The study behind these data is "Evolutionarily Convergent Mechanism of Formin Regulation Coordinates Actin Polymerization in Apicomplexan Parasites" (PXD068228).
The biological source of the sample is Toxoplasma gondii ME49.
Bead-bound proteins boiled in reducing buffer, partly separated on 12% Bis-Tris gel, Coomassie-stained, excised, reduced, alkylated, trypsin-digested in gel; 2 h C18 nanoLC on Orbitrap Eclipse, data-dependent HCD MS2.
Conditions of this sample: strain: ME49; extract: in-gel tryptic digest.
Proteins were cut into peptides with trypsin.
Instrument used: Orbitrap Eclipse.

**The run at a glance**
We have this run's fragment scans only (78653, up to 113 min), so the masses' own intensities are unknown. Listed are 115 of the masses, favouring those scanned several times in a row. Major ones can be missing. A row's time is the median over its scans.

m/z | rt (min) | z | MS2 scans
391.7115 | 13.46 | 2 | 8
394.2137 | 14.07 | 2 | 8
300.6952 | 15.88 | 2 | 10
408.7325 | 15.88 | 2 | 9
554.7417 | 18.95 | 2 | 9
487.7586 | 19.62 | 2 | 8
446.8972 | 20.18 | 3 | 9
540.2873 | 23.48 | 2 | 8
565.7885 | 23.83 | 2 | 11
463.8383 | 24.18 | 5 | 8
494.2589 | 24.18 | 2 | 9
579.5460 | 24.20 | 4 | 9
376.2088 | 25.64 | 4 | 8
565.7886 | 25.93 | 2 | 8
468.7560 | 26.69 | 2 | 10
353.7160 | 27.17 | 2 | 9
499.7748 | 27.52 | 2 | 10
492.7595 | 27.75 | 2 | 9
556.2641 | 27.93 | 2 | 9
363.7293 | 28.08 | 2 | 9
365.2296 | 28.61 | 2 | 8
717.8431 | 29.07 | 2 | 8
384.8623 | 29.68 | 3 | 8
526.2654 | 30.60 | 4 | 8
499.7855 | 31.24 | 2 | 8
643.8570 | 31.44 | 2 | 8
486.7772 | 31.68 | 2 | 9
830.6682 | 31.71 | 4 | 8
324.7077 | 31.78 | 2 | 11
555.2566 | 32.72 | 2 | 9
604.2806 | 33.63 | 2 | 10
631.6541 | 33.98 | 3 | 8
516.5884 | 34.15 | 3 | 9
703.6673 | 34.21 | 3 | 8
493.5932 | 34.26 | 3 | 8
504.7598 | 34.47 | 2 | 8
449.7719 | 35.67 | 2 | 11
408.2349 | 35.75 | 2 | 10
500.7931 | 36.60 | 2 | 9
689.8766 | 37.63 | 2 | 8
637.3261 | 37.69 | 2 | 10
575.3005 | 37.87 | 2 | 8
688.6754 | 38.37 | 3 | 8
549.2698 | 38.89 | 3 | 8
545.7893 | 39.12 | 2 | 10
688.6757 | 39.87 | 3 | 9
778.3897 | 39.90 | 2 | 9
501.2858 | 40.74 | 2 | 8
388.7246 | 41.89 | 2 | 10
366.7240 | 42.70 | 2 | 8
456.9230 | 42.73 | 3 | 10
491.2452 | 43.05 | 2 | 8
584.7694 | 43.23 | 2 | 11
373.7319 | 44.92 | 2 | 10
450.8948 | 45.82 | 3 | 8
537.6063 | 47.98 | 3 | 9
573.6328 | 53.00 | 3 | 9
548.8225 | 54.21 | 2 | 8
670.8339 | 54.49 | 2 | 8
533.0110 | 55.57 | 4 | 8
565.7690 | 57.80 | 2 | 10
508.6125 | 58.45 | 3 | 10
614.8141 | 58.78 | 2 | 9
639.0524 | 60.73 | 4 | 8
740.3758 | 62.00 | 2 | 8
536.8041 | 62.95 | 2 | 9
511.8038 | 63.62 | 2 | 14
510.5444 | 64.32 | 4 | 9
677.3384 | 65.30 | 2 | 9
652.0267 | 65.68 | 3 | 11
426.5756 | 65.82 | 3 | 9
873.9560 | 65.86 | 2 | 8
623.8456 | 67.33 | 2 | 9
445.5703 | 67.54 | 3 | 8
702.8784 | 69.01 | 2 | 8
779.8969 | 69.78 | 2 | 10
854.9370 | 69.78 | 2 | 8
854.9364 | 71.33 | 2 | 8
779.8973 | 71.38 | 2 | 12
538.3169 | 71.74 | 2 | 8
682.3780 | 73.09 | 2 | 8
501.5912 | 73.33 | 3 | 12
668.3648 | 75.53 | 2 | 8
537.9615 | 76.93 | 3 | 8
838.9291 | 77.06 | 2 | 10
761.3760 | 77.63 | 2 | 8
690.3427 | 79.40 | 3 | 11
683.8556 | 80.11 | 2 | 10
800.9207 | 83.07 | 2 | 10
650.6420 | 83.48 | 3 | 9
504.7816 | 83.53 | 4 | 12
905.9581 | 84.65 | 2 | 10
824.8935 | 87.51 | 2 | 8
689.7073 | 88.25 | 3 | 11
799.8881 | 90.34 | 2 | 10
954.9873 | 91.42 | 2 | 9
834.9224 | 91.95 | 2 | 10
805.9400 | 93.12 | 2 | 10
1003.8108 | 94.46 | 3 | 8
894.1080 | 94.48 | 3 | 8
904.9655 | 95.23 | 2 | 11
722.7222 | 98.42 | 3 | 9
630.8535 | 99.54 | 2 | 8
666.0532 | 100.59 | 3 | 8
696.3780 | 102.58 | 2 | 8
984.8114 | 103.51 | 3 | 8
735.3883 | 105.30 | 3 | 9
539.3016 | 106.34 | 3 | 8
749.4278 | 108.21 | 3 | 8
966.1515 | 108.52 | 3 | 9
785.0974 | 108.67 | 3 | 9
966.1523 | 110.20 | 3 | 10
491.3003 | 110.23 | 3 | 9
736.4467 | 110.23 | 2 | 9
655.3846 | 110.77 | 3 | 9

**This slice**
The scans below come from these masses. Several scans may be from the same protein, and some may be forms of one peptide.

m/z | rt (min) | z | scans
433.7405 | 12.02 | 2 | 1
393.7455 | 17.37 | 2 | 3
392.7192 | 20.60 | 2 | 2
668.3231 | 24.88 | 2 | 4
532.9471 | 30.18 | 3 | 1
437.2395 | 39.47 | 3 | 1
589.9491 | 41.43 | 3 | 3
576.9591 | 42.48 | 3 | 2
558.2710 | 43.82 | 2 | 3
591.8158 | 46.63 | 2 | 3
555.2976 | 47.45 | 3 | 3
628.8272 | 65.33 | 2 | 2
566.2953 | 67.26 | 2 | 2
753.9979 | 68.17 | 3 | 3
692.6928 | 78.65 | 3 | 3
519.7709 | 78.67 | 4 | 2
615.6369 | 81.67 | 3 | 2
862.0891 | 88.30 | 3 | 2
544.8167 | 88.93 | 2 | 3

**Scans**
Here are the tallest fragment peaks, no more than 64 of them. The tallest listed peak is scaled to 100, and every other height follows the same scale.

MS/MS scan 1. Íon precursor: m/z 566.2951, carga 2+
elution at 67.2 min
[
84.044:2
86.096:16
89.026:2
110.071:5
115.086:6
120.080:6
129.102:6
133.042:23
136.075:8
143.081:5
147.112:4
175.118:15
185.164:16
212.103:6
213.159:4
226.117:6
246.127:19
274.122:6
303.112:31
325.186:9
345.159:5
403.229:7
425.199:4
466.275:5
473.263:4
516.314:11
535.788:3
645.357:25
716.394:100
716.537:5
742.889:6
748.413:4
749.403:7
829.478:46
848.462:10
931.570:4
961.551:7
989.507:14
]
Identified fragments: 175.12 [y1 +R] | 403.23 [y3 +LD] | 516.31 [y4 +I] | 645.36 [y5 +E] | 716.39 [y6 +A] | 829.48 [y7 +I] | 989.51 [y8 +C(cam)] | 143.08 [b2 +AA] | 303.11 [b3 +C(cam)] | 115.09 [a2] | 246.13 [int. C(cam)I-CO] | 274.12 [int. C(cam)I] | 345.16 [int. AC(cam)I] | 84.04 [imm E-H2O] | 86.10 [imm L/I] | 133.04 [imm C(cam)]
Best hit: AAC(cam)IAEILDR
Est. probability: 0.99
Protein: Bromodomain-containing protein (TGME49_263580, S8F505)

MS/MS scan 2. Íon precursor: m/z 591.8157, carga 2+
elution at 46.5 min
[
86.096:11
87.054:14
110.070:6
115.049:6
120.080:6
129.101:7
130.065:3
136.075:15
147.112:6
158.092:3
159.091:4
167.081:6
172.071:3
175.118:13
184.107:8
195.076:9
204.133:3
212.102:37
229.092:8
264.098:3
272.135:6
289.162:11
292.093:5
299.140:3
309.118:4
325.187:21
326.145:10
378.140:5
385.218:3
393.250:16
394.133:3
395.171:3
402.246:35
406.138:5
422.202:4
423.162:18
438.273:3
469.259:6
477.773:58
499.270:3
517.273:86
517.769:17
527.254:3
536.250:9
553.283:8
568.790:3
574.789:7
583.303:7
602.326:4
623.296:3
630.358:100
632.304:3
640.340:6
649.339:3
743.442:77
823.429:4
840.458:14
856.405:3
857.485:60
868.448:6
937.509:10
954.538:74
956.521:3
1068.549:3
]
Identified fragments: 175.12 [y1 +R] | 289.16 [y2 +N] | 402.25 [y3 +I] | 517.27 [y4 +D] | 630.36 [y5 +I] | 743.44 [y6 +L] | 857.49 [y7 +N] | 954.54 [y8 +P] | 477.77 [y8^2] | 115.05 [b2 +GG] | 229.09 [b3 +N] | 326.15 [b4 +P] | 158.09 [y1-NH3] | 272.14 [y2-NH3] | 385.22 [y3-NH3] | 840.46 [y7-NH3] | 937.51 [y8-NH3] | 469.26 [y8-NH3^2] | 309.12 [b4-NH3] | 423.16 [b5-NH3] | 536.25 [b6-NH3] | 87.05 [a2] | 583.30 [prec-NH3^2] | 172.07 [int. GN] | 184.11 [int. NP-CO] | 212.10 [int. NP] | 325.19 [int. PNL] | 438.27 [int. PNLI] | 86.10 [imm L/I]
Best hit: GGNPNLIDINR
Est. probability: 0.99
Protein: Bromodomain-containing protein (TGME49_263580, S8F505)

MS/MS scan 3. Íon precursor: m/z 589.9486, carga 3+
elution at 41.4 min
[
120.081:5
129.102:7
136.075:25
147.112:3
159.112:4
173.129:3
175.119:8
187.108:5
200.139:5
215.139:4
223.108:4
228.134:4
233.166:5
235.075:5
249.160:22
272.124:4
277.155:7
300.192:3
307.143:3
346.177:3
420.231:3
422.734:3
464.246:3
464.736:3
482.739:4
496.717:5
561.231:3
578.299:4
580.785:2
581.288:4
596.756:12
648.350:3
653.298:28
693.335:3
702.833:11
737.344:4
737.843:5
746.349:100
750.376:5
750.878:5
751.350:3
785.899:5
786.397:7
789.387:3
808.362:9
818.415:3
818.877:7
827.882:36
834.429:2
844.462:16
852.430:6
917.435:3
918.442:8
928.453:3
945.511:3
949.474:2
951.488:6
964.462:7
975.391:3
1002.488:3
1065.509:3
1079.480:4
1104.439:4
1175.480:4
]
Identified fragments: 175.12 [y1 +R] | 496.72 [y7^2] | 596.76 [y9^2 +AE] | 653.30 [y10^2 +L] | 702.83 [y11^2 +V] | 746.35 [y12^2 +S] | 827.88 [y13^2 +Y] | 277.16 [b2 +IY] | 975.39 [y7-NH3] | 1104.44 [y8-NH3] | 1175.48 [y9-NH3] | 737.34 [y12-H2O^2] | 737.84 [y12-NH3^2] | 818.88 [y13-H2O^2] | 346.18 [b3-H2O] | 918.44 [b8-H2O] | 249.16 [a2] | 159.11 [int. SV-CO] | 187.11 [int. SV] | 300.19 [int. SVL] | 136.08 [imm Y]
Best hit: IYSVLAEC(cam)EEENRR
Est. probability: 0.99
Protein: Bromodomain-containing protein (TGME49_263580, S8F505)

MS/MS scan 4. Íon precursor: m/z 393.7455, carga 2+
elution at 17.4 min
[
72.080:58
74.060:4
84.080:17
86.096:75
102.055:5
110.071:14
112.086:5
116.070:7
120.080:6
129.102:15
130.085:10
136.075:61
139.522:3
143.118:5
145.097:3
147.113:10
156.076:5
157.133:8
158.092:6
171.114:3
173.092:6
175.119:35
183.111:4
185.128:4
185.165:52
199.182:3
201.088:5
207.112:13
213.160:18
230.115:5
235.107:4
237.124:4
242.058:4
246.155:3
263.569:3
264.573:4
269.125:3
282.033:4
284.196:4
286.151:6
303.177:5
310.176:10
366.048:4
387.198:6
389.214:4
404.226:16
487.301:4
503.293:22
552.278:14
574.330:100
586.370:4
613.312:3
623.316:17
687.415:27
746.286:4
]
Identified fragments: 175.12 [y1 +R] | 303.18 [y2 +Q] | 404.23 [y3 +T] | 503.29 [y4 +V] | 574.33 [y5 +A] | 687.42 [y6 +L] | 213.16 [b2 +VL] | 284.20 [b3 +A] | 158.09 [y1-NH3] | 286.15 [y2-NH3] | 387.20 [y3-NH3] | 185.17 [a2] | 143.12 [int. AV-CO] | 157.13 [int. LA-CO] | 171.11 [int. AV] | 185.13 [int. LA] | 230.12 [int. TQ] | 72.08 [imm V] | 74.06 [imm T] | 86.10 [imm L/I] | 112.09 [imm R-NH3]
Best hit: VLAVTQR
Est. probability: 0.99
Protein: Bromodomain-containing protein (TGME49_263580, S8F505)

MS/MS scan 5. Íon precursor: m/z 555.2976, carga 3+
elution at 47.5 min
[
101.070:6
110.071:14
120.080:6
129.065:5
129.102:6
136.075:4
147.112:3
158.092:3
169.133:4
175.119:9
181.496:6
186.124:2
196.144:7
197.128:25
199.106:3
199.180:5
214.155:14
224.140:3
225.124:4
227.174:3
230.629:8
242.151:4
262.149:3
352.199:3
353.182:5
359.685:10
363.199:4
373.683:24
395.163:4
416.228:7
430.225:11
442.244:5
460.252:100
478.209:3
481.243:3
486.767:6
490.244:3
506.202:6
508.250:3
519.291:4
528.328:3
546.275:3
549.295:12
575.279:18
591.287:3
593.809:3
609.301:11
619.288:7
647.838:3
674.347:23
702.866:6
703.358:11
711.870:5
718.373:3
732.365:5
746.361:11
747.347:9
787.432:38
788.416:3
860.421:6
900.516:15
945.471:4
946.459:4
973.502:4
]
Identified fragments: 175.12 [y1 +R] | 262.15 [y2 +S] | 363.20 [y3 +T] | 460.25 [y4 +P] | 230.63 [y4^2] | 575.28 [y5 +D] | 674.35 [y6 +V] | 787.43 [y7 +L] | 900.52 [y8 +L] | 519.29 [y9^2 +H] | 647.84 [y11^2 +EQ] | 711.87 [y12^2 +Q] | 242.15 [b2 +QI] | 158.09 [y1-NH3] | 442.24 [y4-H2O] | 702.87 [y12-H2O^2] | 703.36 [y12-NH3^2] | 224.14 [b2-H2O] | 225.12 [b2-NH3] | 352.20 [b3-H2O] | 353.18 [b3-NH3] | 481.24 [b4-H2O] | 609.30 [b5-H2O] | 746.36 [b6-H2O] | 747.35 [b6-NH3] | 373.68 [b6-H2O^2] | 860.42 [b7-NH3] | 430.23 [b7-H2O^2] | 973.50 [b8-NH3] | 486.77 [b8-H2O^2] | 593.81 [b10-H2O^2] | 101.07 [a1] | 214.16 [a2] | 549.30 [prec-H2O^3] | 199.11 [int. PT] | 199.18 [int. LL-CO] | 227.17 [int. LL] | 508.25 [int. EQHL] | 110.07 [imm H]
Best hit: QIQEQHLLVDPTSR
Est. probability: 0.99
Protein: Bromodomain-containing protein (TGME49_263580, S8F505)

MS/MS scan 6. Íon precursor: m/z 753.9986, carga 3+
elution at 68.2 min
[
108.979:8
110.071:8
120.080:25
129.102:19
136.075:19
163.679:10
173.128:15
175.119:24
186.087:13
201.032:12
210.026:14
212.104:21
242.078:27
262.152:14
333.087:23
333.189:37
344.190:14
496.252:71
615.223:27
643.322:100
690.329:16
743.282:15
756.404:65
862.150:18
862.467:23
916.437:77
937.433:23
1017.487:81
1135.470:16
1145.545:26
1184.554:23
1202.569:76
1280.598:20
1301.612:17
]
Identified fragments: 175.12 [y1 +R] | 262.15 [y2 +S] | 333.19 [y3 +A] | 496.25 [y4 +Y] | 643.32 [y5 +F] | 756.40 [y6 +L] | 916.44 [y7 +C(cam)] | 1017.49 [y8 +T] | 1145.55 [y9 +Q] | 1202.57 [y10 +G] | 333.09 [b3 +GC(cam)D] | 615.22 [b6 +PNA] | 743.28 [b7 +Q] | 1184.55 [y10-H2O] | 186.09 [int. NA] | 212.10 [int. PN] | 120.08 [imm F] | 136.08 [imm Y]
Best hit: GC(cam)DPNAQDTVGQTC(cam)LFYASR
Est. probability: 0.99
Protein: Bromodomain-containing protein (TGME49_263580, S8F505)

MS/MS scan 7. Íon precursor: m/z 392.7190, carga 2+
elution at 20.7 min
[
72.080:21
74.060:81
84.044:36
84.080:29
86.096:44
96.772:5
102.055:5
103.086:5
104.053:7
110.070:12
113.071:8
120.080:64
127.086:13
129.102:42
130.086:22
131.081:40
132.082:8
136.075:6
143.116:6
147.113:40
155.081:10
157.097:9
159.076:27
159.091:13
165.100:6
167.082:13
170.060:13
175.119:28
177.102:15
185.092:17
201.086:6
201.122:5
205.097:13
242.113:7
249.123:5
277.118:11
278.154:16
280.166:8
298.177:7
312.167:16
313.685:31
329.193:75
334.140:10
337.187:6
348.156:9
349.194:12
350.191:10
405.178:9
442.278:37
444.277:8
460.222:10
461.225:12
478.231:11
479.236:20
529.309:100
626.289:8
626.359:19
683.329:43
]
Identified fragments: 175.12 [y1 +R] | 329.19 [y3 +PG] | 442.28 [y4 +L] | 529.31 [y5 +S] | 626.36 [y6 +P] | 313.69 [y6^2] | 159.08 [b2 +TG] | 312.17 [y3-NH3] | 74.06 [a1] | 131.08 [a2] | 127.09 [int. GP-CO] | 155.08 [int. GP] | 157.10 [int. PS-CO] | 167.08 [int. PS-H2O] | 185.09 [int. PS] | 201.12 [int. SL] | 242.11 [int. GPS] | 280.17 [int. PSL-H2O] | 298.18 [int. PSL] | 86.10 [imm L/I]
Best hit: TGPSLPGR
Est. probability: 0.99
Protein: Bromodomain-containing protein (TGME49_263580, S8F505)

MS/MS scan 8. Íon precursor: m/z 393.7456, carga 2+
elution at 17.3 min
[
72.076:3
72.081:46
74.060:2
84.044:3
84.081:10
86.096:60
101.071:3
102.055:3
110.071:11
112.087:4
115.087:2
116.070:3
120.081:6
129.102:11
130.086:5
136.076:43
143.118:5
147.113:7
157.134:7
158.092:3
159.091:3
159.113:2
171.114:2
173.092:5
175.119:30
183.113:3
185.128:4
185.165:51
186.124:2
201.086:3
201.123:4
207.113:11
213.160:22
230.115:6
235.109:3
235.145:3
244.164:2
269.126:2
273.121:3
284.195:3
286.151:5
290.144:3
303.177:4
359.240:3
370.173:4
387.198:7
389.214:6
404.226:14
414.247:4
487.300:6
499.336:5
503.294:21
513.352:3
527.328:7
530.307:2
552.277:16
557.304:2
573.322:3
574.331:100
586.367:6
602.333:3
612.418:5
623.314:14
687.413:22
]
Same precursor as scan 4 and at about the same time. Shared peaks include that scan's b2, b3, y1, y2, y3, y4, y5 and y6.
Identified fragments: 175.12 [y1 +R] | 303.18 [y2 +Q] | 404.23 [y3 +T] | 503.29 [y4 +V] | 574.33 [y5 +A] | 687.41 [y6 +L] | 213.16 [b2 +VL] | 284.20 [b3 +A] | 158.09 [y1-NH3] | 286.15 [y2-NH3] | 387.20 [y3-NH3] | 557.30 [y5-NH3] | 185.17 [a2] | 143.12 [int. AV-CO] | 157.13 [int. LA-CO] | 171.11 [int. AV] | 183.11 [int. VT-H2O] | 185.13 [int. LA] | 201.12 [int. VT] | 230.12 [int. TQ] | 72.08 [imm V] | 74.06 [imm T] | 84.04 [imm Q-NH3] | 86.10 [imm L/I] | 101.07 [imm Q] | 112.09 [imm R-NH3]
Best hit: VLAVTQR
Est. probability: 0.99
Protein: Bromodomain-containing protein (TGME49_263580, S8F505)

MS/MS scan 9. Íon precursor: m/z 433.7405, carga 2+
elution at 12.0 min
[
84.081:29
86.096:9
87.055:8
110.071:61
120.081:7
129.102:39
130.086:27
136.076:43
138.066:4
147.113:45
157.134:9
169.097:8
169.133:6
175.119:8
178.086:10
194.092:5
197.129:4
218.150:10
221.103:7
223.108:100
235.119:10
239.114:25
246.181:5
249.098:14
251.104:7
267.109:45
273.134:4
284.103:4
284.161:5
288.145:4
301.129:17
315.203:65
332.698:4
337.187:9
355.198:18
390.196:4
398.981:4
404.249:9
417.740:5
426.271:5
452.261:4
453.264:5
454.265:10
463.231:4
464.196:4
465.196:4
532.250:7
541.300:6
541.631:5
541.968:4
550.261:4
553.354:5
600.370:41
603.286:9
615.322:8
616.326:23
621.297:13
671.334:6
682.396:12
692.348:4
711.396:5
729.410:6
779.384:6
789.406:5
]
Identified fragments: 147.11 [y1 +K] | 246.18 [y2 +V] | 404.25 [y4 +SA] | 600.37 [y6 +PV] | 729.41 [y7 +E] | 267.11 [b2 +HE] | 463.23 [b4 +PV] | 550.26 [b5 +S] | 621.30 [b6 +A] | 129.10 [y1-H2O] | 130.09 [y1-NH3] | 711.40 [y7-H2O] | 249.10 [b2-H2O] | 532.25 [b5-H2O] | 603.29 [b6-H2O] | 239.11 [a2] | 284.16 [int. PVS] | 355.20 [int. PVSA] | 454.27 [int. PVSAV] | 84.08 [imm K-NH3] | 110.07 [imm H]
Best hit: HEPVSAVK
Est. probability: 0.99
Protein: Bromodomain-containing protein (TGME49_263580, S8F505)

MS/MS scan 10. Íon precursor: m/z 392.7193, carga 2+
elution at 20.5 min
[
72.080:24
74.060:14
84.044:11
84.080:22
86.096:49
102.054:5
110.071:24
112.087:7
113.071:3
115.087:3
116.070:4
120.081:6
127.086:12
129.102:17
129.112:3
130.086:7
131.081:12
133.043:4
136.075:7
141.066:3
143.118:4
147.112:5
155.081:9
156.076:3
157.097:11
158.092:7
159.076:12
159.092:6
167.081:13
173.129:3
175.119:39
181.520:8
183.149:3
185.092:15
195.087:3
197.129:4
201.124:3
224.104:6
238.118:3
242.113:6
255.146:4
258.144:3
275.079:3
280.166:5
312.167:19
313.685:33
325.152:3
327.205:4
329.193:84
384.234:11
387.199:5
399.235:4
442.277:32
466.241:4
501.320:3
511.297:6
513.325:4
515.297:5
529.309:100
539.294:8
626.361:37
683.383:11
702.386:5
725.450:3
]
Same precursor as scan 7 and at about the same time. Shared peaks include that scan's b2, y1, y3, y4, y5, y6 and y6^2.
Identified fragments: 175.12 [y1 +R] | 329.19 [y3 +PG] | 442.28 [y4 +L] | 529.31 [y5 +S] | 626.36 [y6 +P] | 313.69 [y6^2] | 683.38 [y7 +G] | 159.08 [b2 +TG] | 158.09 [y1-NH3] | 312.17 [y3-NH3] | 511.30 [y5-H2O] | 141.07 [b2-H2O] | 238.12 [b3-H2O] | 325.15 [b4-H2O] | 74.06 [a1] | 131.08 [a2] | 127.09 [int. GP-CO] | 155.08 [int. GP] | 157.10 [int. PS-CO] | 167.08 [int. PS-H2O] | 173.13 [int. SL-CO] | 185.09 [int. PS] | 201.12 [int. SL] | 224.10 [int. GPS-H2O] | 242.11 [int. GPS] | 86.10 [imm L/I] | 112.09 [imm R-NH3] | 129.11 [imm R]
Best hit: TGPSLPGR
Est. probability: 0.99
Protein: Bromodomain-containing protein (TGME49_263580, S8F505)

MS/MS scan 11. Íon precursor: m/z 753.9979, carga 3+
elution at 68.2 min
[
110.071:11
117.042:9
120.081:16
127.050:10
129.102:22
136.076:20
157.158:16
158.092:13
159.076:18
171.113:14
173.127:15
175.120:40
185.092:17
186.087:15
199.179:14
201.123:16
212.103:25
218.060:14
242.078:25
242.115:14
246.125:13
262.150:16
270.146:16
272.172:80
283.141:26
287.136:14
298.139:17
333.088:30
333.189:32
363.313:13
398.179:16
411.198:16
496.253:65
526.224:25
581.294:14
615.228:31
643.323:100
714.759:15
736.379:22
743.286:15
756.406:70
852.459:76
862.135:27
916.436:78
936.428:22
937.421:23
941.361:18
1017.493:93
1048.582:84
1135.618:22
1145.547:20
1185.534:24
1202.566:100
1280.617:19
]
The same precursor as scan 6 and at about the same time. The peaks in common include that scan's y3, y4, y5, y6, y7, y8, y9 and y10.
Identified fragments: 175.12 [y1 +R] | 262.15 [y2 +S] | 333.19 [y3 +A] | 496.25 [y4 +Y] | 643.32 [y5 +F] | 756.41 [y6 +L] | 916.44 [y7 +C(cam)] | 1017.49 [y8 +T] | 1145.55 [y9 +Q] | 1202.57 [y10 +G] | 218.06 [b2 +GC(cam)] | 333.09 [b3 +D] | 615.23 [b6 +PNA] | 743.29 [b7 +Q] | 158.09 [y1-NH3] | 1185.53 [y10-NH3] | 159.08 [int. AS] | 173.13 [int. TV-CO] | 186.09 [int. NA] | 201.12 [int. TV] | 212.10 [int. PN] | 283.14 [int. PNA] | 287.14 [int. GQT] | 411.20 [int. PNAQ] | 526.22 [int. PNAQD] | 120.08 [imm F] | 136.08 [imm Y]
Best hit: GC(cam)DPNAQDTVGQTC(cam)LFYASR
Est. probability: 0.99
Protein: Bromodomain-containing protein (TGME49_263580, S8F505)

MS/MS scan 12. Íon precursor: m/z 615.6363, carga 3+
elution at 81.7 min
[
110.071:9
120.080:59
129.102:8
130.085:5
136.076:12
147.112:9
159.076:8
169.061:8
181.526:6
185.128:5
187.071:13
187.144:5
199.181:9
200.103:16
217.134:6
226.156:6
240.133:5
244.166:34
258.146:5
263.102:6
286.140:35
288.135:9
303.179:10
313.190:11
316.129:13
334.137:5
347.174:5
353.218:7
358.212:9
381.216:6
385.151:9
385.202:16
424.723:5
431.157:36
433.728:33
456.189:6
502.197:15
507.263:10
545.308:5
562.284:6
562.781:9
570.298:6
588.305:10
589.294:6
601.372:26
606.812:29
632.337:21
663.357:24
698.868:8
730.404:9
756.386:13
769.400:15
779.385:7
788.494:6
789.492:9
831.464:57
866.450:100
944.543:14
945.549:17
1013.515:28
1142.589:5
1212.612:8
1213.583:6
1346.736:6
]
Identified fragments: 303.18 [y2 +QR] | 545.31 [y4 +LE] | 632.34 [y5 +S] | 769.40 [y6 +H] | 385.20 [y6^2] | 866.45 [y7 +P] | 433.73 [y7^2] | 1013.52 [y8 +F] | 507.26 [y8^2] | 1212.61 [y10 +AQ] | 606.81 [y10^2] | 663.36 [y11^2 +L] | 698.87 [y12^2 +A] | 756.39 [y13^2 +D] | 187.07 [b2 +EG] | 334.14 [b3 +F] | 1213.58 [b11] | 424.72 [y7-H2O^2] | 562.28 [y9-H2O^2] | 562.78 [y9-NH3^2] | 169.06 [b2-H2O] | 316.13 [b3-H2O] | 431.16 [b4-H2O] | 502.20 [b5-H2O] | 159.08 [a2] | 185.13 [int. AL] | 200.10 [int. AQ] | 263.10 [int. FD] | 313.19 [int. LAQ] | 347.17 [int. AQF] | 110.07 [imm H] | 120.08 [imm F]
Best hit: EGFDALAQFPHSLEQR
Est. probability: 0.99
Protein: Ribosome assembly factor mrt4 (TGME49_255320, A0A125YTV0)

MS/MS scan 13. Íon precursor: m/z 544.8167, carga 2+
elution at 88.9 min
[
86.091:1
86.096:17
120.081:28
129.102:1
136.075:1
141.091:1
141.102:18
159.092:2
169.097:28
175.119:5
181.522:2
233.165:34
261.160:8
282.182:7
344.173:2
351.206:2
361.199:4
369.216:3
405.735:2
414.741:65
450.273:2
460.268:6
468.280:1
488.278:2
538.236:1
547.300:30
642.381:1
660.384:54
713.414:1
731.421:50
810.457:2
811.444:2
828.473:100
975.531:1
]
Identified fragments: 175.12 [y1 +R] | 361.20 [y2 +W] | 460.27 [y3 +V] | 547.30 [y4 +S] | 660.38 [y5 +L] | 731.42 [y6 +A] | 828.47 [y7 +P] | 414.74 [y7^2] | 488.28 [y8^2 +F] | 261.16 [b2 +LF] | 344.17 [y2-NH3] | 713.41 [y6-H2O] | 810.46 [y7-H2O] | 811.44 [y7-NH3] | 405.74 [y7-H2O^2] | 233.17 [a2] | 141.10 [int. PA-CO] | 169.10 [int. PA] | 282.18 [int. PAL] | 369.22 [int. PALS] | 468.28 [int. PALSV] | 86.10 [imm L/I] | 120.08 [imm F] | 159.09 [imm W]
Best hit: LFPALSVWR
Est. probability: 0.99
Protein: Bromodomain-containing protein (TGME49_263580, S8F505)

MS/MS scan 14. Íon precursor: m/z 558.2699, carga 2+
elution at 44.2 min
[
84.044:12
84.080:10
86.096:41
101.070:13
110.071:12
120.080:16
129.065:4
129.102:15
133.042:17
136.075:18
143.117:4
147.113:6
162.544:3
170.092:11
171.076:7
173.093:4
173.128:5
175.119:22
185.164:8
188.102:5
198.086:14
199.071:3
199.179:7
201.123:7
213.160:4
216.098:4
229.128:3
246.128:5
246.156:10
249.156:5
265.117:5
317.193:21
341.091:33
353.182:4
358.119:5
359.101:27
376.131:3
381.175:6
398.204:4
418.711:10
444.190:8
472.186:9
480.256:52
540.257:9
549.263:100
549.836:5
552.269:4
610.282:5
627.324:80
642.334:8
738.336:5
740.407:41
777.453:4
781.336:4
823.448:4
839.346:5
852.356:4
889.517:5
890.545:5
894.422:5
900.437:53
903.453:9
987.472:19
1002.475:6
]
Identified fragments: 175.12 [y1 +R] | 246.16 [y2 +A] | 317.19 [y3 +A] | 480.26 [y4 +Y] | 627.32 [y5 +F] | 740.41 [y6 +L] | 900.44 [y7 +C(cam)] | 987.47 [y8 +S] | 216.10 [b2 +QS] | 376.13 [b3 +C(cam)] | 229.13 [y2-NH3] | 198.09 [b2-H2O] | 199.07 [b2-NH3] | 358.12 [b3-H2O] | 359.10 [b3-NH3] | 472.19 [b4-NH3] | 781.34 [b6-H2O] | 101.07 [a1] | 188.10 [a2] | 549.26 [prec-H2O^2] | 84.04 [imm Q-NH3] | 86.10 [imm L/I] | 120.08 [imm F] | 133.04 [imm C(cam)] | 136.08 [imm Y]
Best hit: QSC(cam)LFYAAR
Est. probability: 0.99
Protein: Bromodomain-containing protein (TGME49_263580, S8F505)

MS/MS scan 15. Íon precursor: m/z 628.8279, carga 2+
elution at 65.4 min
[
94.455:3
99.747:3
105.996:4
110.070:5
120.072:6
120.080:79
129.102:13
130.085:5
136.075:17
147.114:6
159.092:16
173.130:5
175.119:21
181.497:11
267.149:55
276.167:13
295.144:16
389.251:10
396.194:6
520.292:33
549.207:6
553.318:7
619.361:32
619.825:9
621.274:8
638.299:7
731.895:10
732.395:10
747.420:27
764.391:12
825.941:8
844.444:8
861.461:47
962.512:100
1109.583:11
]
Identified fragments: 175.12 [y1 +R] | 276.17 [y2 +T] | 389.25 [y3 +I] | 520.29 [y4 +M] | 619.36 [y5 +V] | 747.42 [y6 +Q] | 861.46 [y7 +N] | 962.51 [y8 +T] | 1109.58 [y9 +F] | 295.14 [b2 +FF] | 396.19 [b3 +T] | 638.30 [b5 +NQ] | 844.44 [y7-NH3] | 621.27 [b5-NH3] | 267.15 [a2] | 619.83 [prec-H2O^2] | 120.08 [imm F]
Best hit: FFTNQVMITR
Est. probability: 0.99
Protein: Bromodomain-containing protein (TGME49_263580, S8F505)

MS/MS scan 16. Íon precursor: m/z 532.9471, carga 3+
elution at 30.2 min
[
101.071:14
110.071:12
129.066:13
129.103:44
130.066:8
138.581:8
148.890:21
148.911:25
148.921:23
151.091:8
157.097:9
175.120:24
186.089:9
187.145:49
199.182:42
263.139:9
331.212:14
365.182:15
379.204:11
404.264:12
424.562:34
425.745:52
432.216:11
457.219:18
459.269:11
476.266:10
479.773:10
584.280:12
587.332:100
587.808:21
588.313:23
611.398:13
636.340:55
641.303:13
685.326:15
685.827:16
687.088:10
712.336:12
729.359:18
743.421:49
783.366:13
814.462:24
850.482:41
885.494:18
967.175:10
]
Identified fragments: 175.12 [y1 +R] | 331.21 [y3 +GV] | 459.27 [y4 +Q] | 587.33 [y6 +GA] | 743.42 [y8 +GV] | 814.46 [y9 +A] | 885.49 [y10 +A] | 129.07 [b2 +GA] | 186.09 [b3 +G] | 641.30 [b9] | 712.34 [b10 +A] | 783.37 [b11 +A] | 101.07 [a2]
Best hit: GAGGAGAQAAAAGVGAQGVR
Est. probability: 0.99
Protein: Bromodomain-containing protein (TGME49_263580, S8F505)

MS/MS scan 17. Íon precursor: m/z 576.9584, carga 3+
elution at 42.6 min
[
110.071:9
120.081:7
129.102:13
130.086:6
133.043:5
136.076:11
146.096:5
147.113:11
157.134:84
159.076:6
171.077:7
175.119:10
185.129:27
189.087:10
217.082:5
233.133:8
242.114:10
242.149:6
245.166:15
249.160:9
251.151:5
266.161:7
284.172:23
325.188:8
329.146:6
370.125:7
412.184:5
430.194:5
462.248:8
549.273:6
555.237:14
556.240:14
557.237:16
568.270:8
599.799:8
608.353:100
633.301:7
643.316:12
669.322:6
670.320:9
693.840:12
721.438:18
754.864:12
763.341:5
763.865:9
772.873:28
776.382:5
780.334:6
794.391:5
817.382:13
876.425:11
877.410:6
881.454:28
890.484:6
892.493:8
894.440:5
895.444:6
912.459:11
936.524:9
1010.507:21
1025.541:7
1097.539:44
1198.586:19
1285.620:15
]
Identified fragments: 147.11 [y1 +K] | 284.17 [y2 +H] | 608.35 [y5 +PNI] | 721.44 [y6 +L] | 1010.51 [y8 +EC(cam)] | 1097.54 [y9 +S] | 549.27 [y9^2] | 1198.59 [y10 +T] | 599.80 [y10^2] | 1285.62 [y11 +S] | 643.32 [y11^2] | 693.84 [y12^2 +T] | 772.87 [y14^2 +GT] | 185.13 [b2 +AL] | 242.15 [b3 +G] | 129.10 [y1-H2O] | 130.09 [y1-NH3] | 266.16 [y2-H2O] | 763.87 [y14-H2O^2] | 325.19 [b4-H2O] | 157.13 [a2] | 159.08 [int. GT] | 171.08 [int. TS-H2O] | 189.09 [int. TS] | 217.08 [int. SE] | 251.15 [int. IH] | 462.25 [int. PNIH] | 110.07 [imm H] | 133.04 [imm C(cam)]
Best hit: ALGTTSTSEC(cam)LPNIHK
Est. probability: 0.99
Protein: Ribosome assembly factor mrt4 (TGME49_255320, A0A125YTV0)

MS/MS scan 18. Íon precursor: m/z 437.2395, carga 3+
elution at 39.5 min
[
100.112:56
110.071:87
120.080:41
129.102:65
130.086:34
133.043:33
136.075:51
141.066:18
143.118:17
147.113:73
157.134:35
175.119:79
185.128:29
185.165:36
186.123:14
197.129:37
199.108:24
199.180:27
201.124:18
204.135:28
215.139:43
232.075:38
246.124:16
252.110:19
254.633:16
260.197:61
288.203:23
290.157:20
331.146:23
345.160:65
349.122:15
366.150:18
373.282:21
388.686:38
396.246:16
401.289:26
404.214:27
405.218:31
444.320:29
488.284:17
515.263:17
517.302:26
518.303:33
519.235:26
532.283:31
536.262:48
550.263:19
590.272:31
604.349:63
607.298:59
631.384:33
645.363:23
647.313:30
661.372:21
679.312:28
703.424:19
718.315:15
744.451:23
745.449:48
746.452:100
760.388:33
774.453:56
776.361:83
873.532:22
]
Identified fragments: 147.11 [y1 +K] | 260.20 [y2 +L] | 373.28 [y3 +L] | 444.32 [y4 +A] | 604.35 [y5 +C(cam)] | 703.42 [y6 +V] | 774.45 [y7 +A] | 873.53 [y8 +V] | 536.26 [b5] | 607.30 [b6 +A] | 129.10 [y1-H2O] | 130.09 [y1-NH3] | 519.24 [b5-NH3] | 590.27 [b6-NH3] | 331.15 [int. AVC(cam)] | 345.16 [int. C(cam)AL] | 366.15 [int. NNH] | 110.07 [imm H] | 133.04 [imm C(cam)]
Best hit: ANNHVAVC(cam)ALLK
Est. probability: 0.99
Protein: Bromodomain-containing protein (TGME49_263580, S8F505)

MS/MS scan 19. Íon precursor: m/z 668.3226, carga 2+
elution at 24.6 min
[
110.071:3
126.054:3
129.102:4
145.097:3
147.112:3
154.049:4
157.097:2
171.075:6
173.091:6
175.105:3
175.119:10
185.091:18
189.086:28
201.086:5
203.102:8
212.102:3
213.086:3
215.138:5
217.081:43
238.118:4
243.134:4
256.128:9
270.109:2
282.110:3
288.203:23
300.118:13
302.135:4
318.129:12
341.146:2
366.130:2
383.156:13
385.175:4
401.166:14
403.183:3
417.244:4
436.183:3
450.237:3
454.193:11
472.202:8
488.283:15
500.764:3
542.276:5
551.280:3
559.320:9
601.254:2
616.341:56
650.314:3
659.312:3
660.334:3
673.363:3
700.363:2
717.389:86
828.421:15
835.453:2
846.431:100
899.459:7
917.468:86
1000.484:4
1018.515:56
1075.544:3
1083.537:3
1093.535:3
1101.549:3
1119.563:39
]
Identified fragments: 175.12 [y1 +R] | 288.20 [y2 +L] | 417.24 [y3 +E] | 488.28 [y4 +A] | 559.32 [y5 +A] | 616.34 [y6 +G] | 717.39 [y7 +T] | 846.43 [y8 +E] | 917.47 [y9 +A] | 1018.52 [y10 +T] | 1119.56 [y11 +T] | 217.08 [b2 +SE] | 318.13 [b3 +T] | 700.36 [y7-NH3] | 828.42 [y8-H2O] | 899.46 [y9-H2O] | 1101.55 [y11-H2O] | 551.28 [y11-H2O^2] | 300.12 [b3-H2O] | 401.17 [b4-H2O] | 472.20 [b5-H2O] | 189.09 [a2] | 659.31 [prec-H2O^2] | 145.10 [int. TA-CO] | 173.09 [int. TA] | 185.09 [int. TT-H2O] | 201.09 [int. AE] | 203.10 [int. TT] | 215.14 [int. EL-CO] | 243.13 [int. EL] | 302.14 [int. TAE] | 403.18 [int. ETTA]
Best hit: SETTAETGAAELR
Est. probability: 0.99
Protein: Bromodomain-containing protein (TGME49_263580, S8F505)

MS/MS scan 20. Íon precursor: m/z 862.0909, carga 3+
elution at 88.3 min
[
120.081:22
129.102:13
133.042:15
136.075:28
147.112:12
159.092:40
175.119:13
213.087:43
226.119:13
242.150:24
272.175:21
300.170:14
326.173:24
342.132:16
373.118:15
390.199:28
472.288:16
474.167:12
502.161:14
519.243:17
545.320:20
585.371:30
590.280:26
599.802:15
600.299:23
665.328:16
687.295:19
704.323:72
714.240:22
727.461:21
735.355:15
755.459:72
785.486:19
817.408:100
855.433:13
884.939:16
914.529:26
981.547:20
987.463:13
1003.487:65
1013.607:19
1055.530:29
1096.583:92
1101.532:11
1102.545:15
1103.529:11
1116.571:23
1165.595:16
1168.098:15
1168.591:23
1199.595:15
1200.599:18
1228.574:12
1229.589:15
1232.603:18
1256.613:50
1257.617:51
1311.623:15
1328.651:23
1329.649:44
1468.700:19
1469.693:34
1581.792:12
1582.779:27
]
Identified fragments: 147.11 [y1 +K] | 390.20 [y3 +NE] | 519.24 [y4 +E] | 590.28 [y5 +A] | 704.32 [y6 +N] | 817.41 [y7 +L] | 1003.49 [y8 +W] | 1116.57 [y9 +L] | 1328.65 [y11 +PD] | 242.15 [b2 +LQ] | 545.32 [b4 +FR] | 755.46 [b6 +PL] | 981.55 [b8 +PE] | 1096.58 [b9 +D] | 1256.61 [b10 +C(cam)] | 1468.70 [b12 +PD] | 129.10 [y1-H2O] | 687.30 [y6-NH3] | 1311.62 [y11-NH3] | 727.46 [a6] | 213.09 [int. PD] | 272.18 [int. LW-CO] | 300.17 [int. LW] | 326.17 [int. PDL] | 342.13 [int. PED] | 373.12 [int. DC(cam)P] | 502.16 [int. PEDC(cam)] | 714.24 [int. PEDC(cam)PD] | 120.08 [imm F] | 133.04 [imm C(cam)] | 159.09 [imm W] | 1257.62 [b10+i] | 1469.69 [b12+i]
Best hit: LQFRPLPEDC(cam)PDLWLNAENEK
Est. probability: 0.99
Protein: Bromodomain-containing protein (TGME49_263580, S8F505)

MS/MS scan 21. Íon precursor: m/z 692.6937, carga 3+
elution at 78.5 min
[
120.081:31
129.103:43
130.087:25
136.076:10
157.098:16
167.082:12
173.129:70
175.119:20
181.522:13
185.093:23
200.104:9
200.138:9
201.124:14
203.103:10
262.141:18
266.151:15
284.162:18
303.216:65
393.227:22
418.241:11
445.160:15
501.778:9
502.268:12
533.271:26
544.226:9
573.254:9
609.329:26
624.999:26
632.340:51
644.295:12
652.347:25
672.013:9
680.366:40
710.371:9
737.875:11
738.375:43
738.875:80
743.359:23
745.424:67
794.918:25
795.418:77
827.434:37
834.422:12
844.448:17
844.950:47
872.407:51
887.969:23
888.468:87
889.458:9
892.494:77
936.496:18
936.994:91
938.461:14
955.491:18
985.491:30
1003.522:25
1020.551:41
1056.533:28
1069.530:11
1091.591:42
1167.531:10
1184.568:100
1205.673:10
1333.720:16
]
Identified fragments: 175.12 [y1 +R] | 303.22 [y2 +K] | 418.24 [y3 +D] | 533.27 [y4 +D] | 632.34 [y5 +V] | 745.42 [y6 +L] | 892.49 [y7 +F] | 1020.55 [y8 +Q] | 1091.59 [y9 +A] | 1333.72 [y11 +EL] | 200.14 [b2 +AK] | 573.25 [b5 +DEE] | 644.30 [b6 +A] | 743.36 [b7 +V] | 872.41 [b8 +E] | 985.49 [b9 +L] | 1056.53 [b10 +A] | 1003.52 [y8-NH3] | 501.78 [y8-H2O^2] | 502.27 [y8-NH3^2] | 200.10 [int. AQ] | 445.16 [int. DEEA] | 120.08 [imm F]
Best hit: AKDEEAVELAQFLVDDKR
Est. probability: 0.99
Protein: Bromodomain-containing protein (TGME49_263580, S8F505)

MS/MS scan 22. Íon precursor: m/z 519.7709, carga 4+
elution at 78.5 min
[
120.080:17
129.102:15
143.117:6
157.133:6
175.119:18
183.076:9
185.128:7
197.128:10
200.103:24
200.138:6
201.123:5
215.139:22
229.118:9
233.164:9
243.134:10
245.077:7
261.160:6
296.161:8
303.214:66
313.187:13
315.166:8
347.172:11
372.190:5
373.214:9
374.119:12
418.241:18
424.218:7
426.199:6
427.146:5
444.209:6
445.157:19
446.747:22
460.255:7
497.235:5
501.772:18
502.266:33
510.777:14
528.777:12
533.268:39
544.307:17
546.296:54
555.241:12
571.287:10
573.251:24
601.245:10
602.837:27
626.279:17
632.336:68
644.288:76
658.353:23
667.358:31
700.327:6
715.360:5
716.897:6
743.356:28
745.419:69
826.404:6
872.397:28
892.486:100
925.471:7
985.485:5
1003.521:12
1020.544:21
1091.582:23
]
Same neutral mass as scan 21, in a different charge state and at about the same time. Recurring here: that scan's y2, y3, y4, y5, y6, y7, y8 and y9.
Identified fragments: 175.12 [y1 +R] | 303.21 [y2 +K] | 418.24 [y3 +D] | 533.27 [y4 +D] | 632.34 [y5 +V] | 745.42 [y6 +L] | 373.21 [y6^2] | 892.49 [y7 +F] | 446.75 [y7^2] | 1020.54 [y8 +Q] | 510.78 [y8^2] | 1091.58 [y9 +A] | 546.30 [y9^2] | 602.84 [y10^2 +L] | 667.36 [y11^2 +E] | 716.90 [y12^2 +V] | 200.14 [b2 +AK] | 315.17 [b3 +D] | 444.21 [b4 +E] | 573.25 [b5 +E] | 644.29 [b6 +A] | 743.36 [b7 +V] | 872.40 [b8 +E] | 985.49 [b9 +L] | 1003.52 [y8-NH3] | 501.77 [y8-H2O^2] | 502.27 [y8-NH3^2] | 658.35 [y11-H2O^2] | 426.20 [b4-H2O] | 555.24 [b5-H2O] | 626.28 [b6-H2O] | 715.36 [a7] | 157.13 [int. LA-CO] | 185.13 [int. LA] | 200.10 [int. AQ] | 201.12 [int. VE-CO] | 215.14 [int. EL-CO] | 229.12 [int. VE] | 233.16 [int. FL-CO] | 243.13 [int. EL] | 245.08 [int. DE] | 261.16 [int. FL] | 313.19 [int. LAQ] | 347.17 [int. AQF] | 374.12 [int. DEE] | 445.16 [int. DEEA] | 460.26 [int. LAQF] | 120.08 [imm F]
Best hit: AKDEEAVELAQFLVDDKR
Est. probability: 0.99
Protein: Bromodomain-containing protein (TGME49_263580, S8F505)

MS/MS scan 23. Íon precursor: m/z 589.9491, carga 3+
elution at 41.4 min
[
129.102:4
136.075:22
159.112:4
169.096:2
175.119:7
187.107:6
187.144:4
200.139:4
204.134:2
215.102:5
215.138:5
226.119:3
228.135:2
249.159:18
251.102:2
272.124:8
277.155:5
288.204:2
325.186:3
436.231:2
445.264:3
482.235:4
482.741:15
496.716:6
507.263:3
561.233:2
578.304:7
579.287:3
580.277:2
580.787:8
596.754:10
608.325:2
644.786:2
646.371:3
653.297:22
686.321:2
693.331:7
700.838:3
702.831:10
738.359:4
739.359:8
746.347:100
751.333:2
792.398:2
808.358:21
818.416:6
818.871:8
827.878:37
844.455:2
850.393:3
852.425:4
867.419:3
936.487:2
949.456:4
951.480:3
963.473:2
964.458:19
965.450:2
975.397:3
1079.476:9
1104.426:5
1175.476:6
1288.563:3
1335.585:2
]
Same precursor as scan 3 and at about the same time. Recurring here: that scan's b2, y1, y7^2, y9^2, y10^2, y11^2, y12^2 and y13^2.
Identified fragments: 175.12 [y1 +R] | 445.26 [y3 +NR] | 496.72 [y7^2] | 561.23 [y8^2 +E] | 596.75 [y9^2 +A] | 653.30 [y10^2 +L] | 702.83 [y11^2 +V] | 746.35 [y12^2 +S] | 827.88 [y13^2 +Y] | 277.16 [b2 +IY] | 686.32 [y5-NH3] | 975.40 [y7-NH3] | 1175.48 [y9-NH3] | 1288.56 [y10-NH3] | 644.79 [y10-NH3^2] | 818.87 [y13-H2O^2] | 249.16 [a2] | 159.11 [int. SV-CO] | 169.10 [int. SV-H2O] | 187.11 [int. SV] | 251.10 [int. YS] | 136.08 [imm Y]
Best hit: IYSVLAEC(cam)EEENRR
Est. probability: 0.99
Protein: Bromodomain-containing protein (TGME49_263580, S8F505)

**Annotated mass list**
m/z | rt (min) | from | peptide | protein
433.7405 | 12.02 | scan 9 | HEPVSAVK | Bromodomain-containing protein (S8F505)
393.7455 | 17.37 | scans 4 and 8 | VLAVTQR | Bromodomain-containing protein (S8F505)
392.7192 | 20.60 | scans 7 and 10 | TGPSLPGR | Bromodomain-containing protein (S8F505)
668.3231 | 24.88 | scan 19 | SETTAETGAAELR | Bromodomain-containing protein (S8F505)
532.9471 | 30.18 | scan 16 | GAGGAGAQAAAAGVGAQGVR | Bromodomain-containing protein (S8F505)
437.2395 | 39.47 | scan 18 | ANNHVAVC(cam)ALLK | Bromodomain-containing protein (S8F505)
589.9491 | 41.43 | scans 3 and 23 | IYSVLAEC(cam)EEENRR | Bromodomain-containing protein (S8F505)
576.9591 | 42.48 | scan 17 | ALGTTSTSEC(cam)LPNIHK | Ribosome assembly factor mrt4 (A0A125YTV0)
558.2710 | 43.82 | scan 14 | QSC(cam)LFYAAR | Bromodomain-containing protein (S8F505)
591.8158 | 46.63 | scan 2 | GGNPNLIDINR | Bromodomain-containing protein (S8F505)
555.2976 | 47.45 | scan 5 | QIQEQHLLVDPTSR | Bromodomain-containing protein (S8F505)
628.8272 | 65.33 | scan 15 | FFTNQVMITR | Bromodomain-containing protein (S8F505)
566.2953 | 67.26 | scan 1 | AAC(cam)IAEILDR | Bromodomain-containing protein (S8F505)
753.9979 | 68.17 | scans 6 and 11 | GC(cam)DPNAQDTVGQTC(cam)LFYASR | Bromodomain-containing protein (S8F505)
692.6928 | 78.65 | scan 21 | AKDEEAVELAQFLVDDKR | Bromodomain-containing protein (S8F505)
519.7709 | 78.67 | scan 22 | AKDEEAVELAQFLVDDKR | Bromodomain-containing protein (S8F505)
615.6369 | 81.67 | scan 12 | EGFDALAQFPHSLEQR | Ribosome assembly factor mrt4 (A0A125YTV0)
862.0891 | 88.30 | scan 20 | LQFRPLPEDC(cam)PDLWLNAENEK | Bromodomain-containing protein (S8F505)
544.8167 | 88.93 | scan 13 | LFPALSVWR | Bromodomain-containing protein (S8F505)

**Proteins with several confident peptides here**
- Scans 1, 2, 3, 4, 5, 6, 7, 8, 9, 10, 11, 13, 14, 15, 16, 18, 19, 20, 21, 22 and 23: 16 peptides of Bromodomain-containing protein (TGME49_263580, S8F505). These scans cover residues 66-73, 106-119, 130-154, 181-200, 204-233, 266-305, 366-386, 393-401, 541-550, 561-574 and 601-613 of its 714 residues.
- Scans 12 and 17: 2 peptides of Ribosome assembly factor mrt4 (TGME49_255320, A0A125YTV0). These scans cover residues 82-97 and 145-160 of its 228 residues.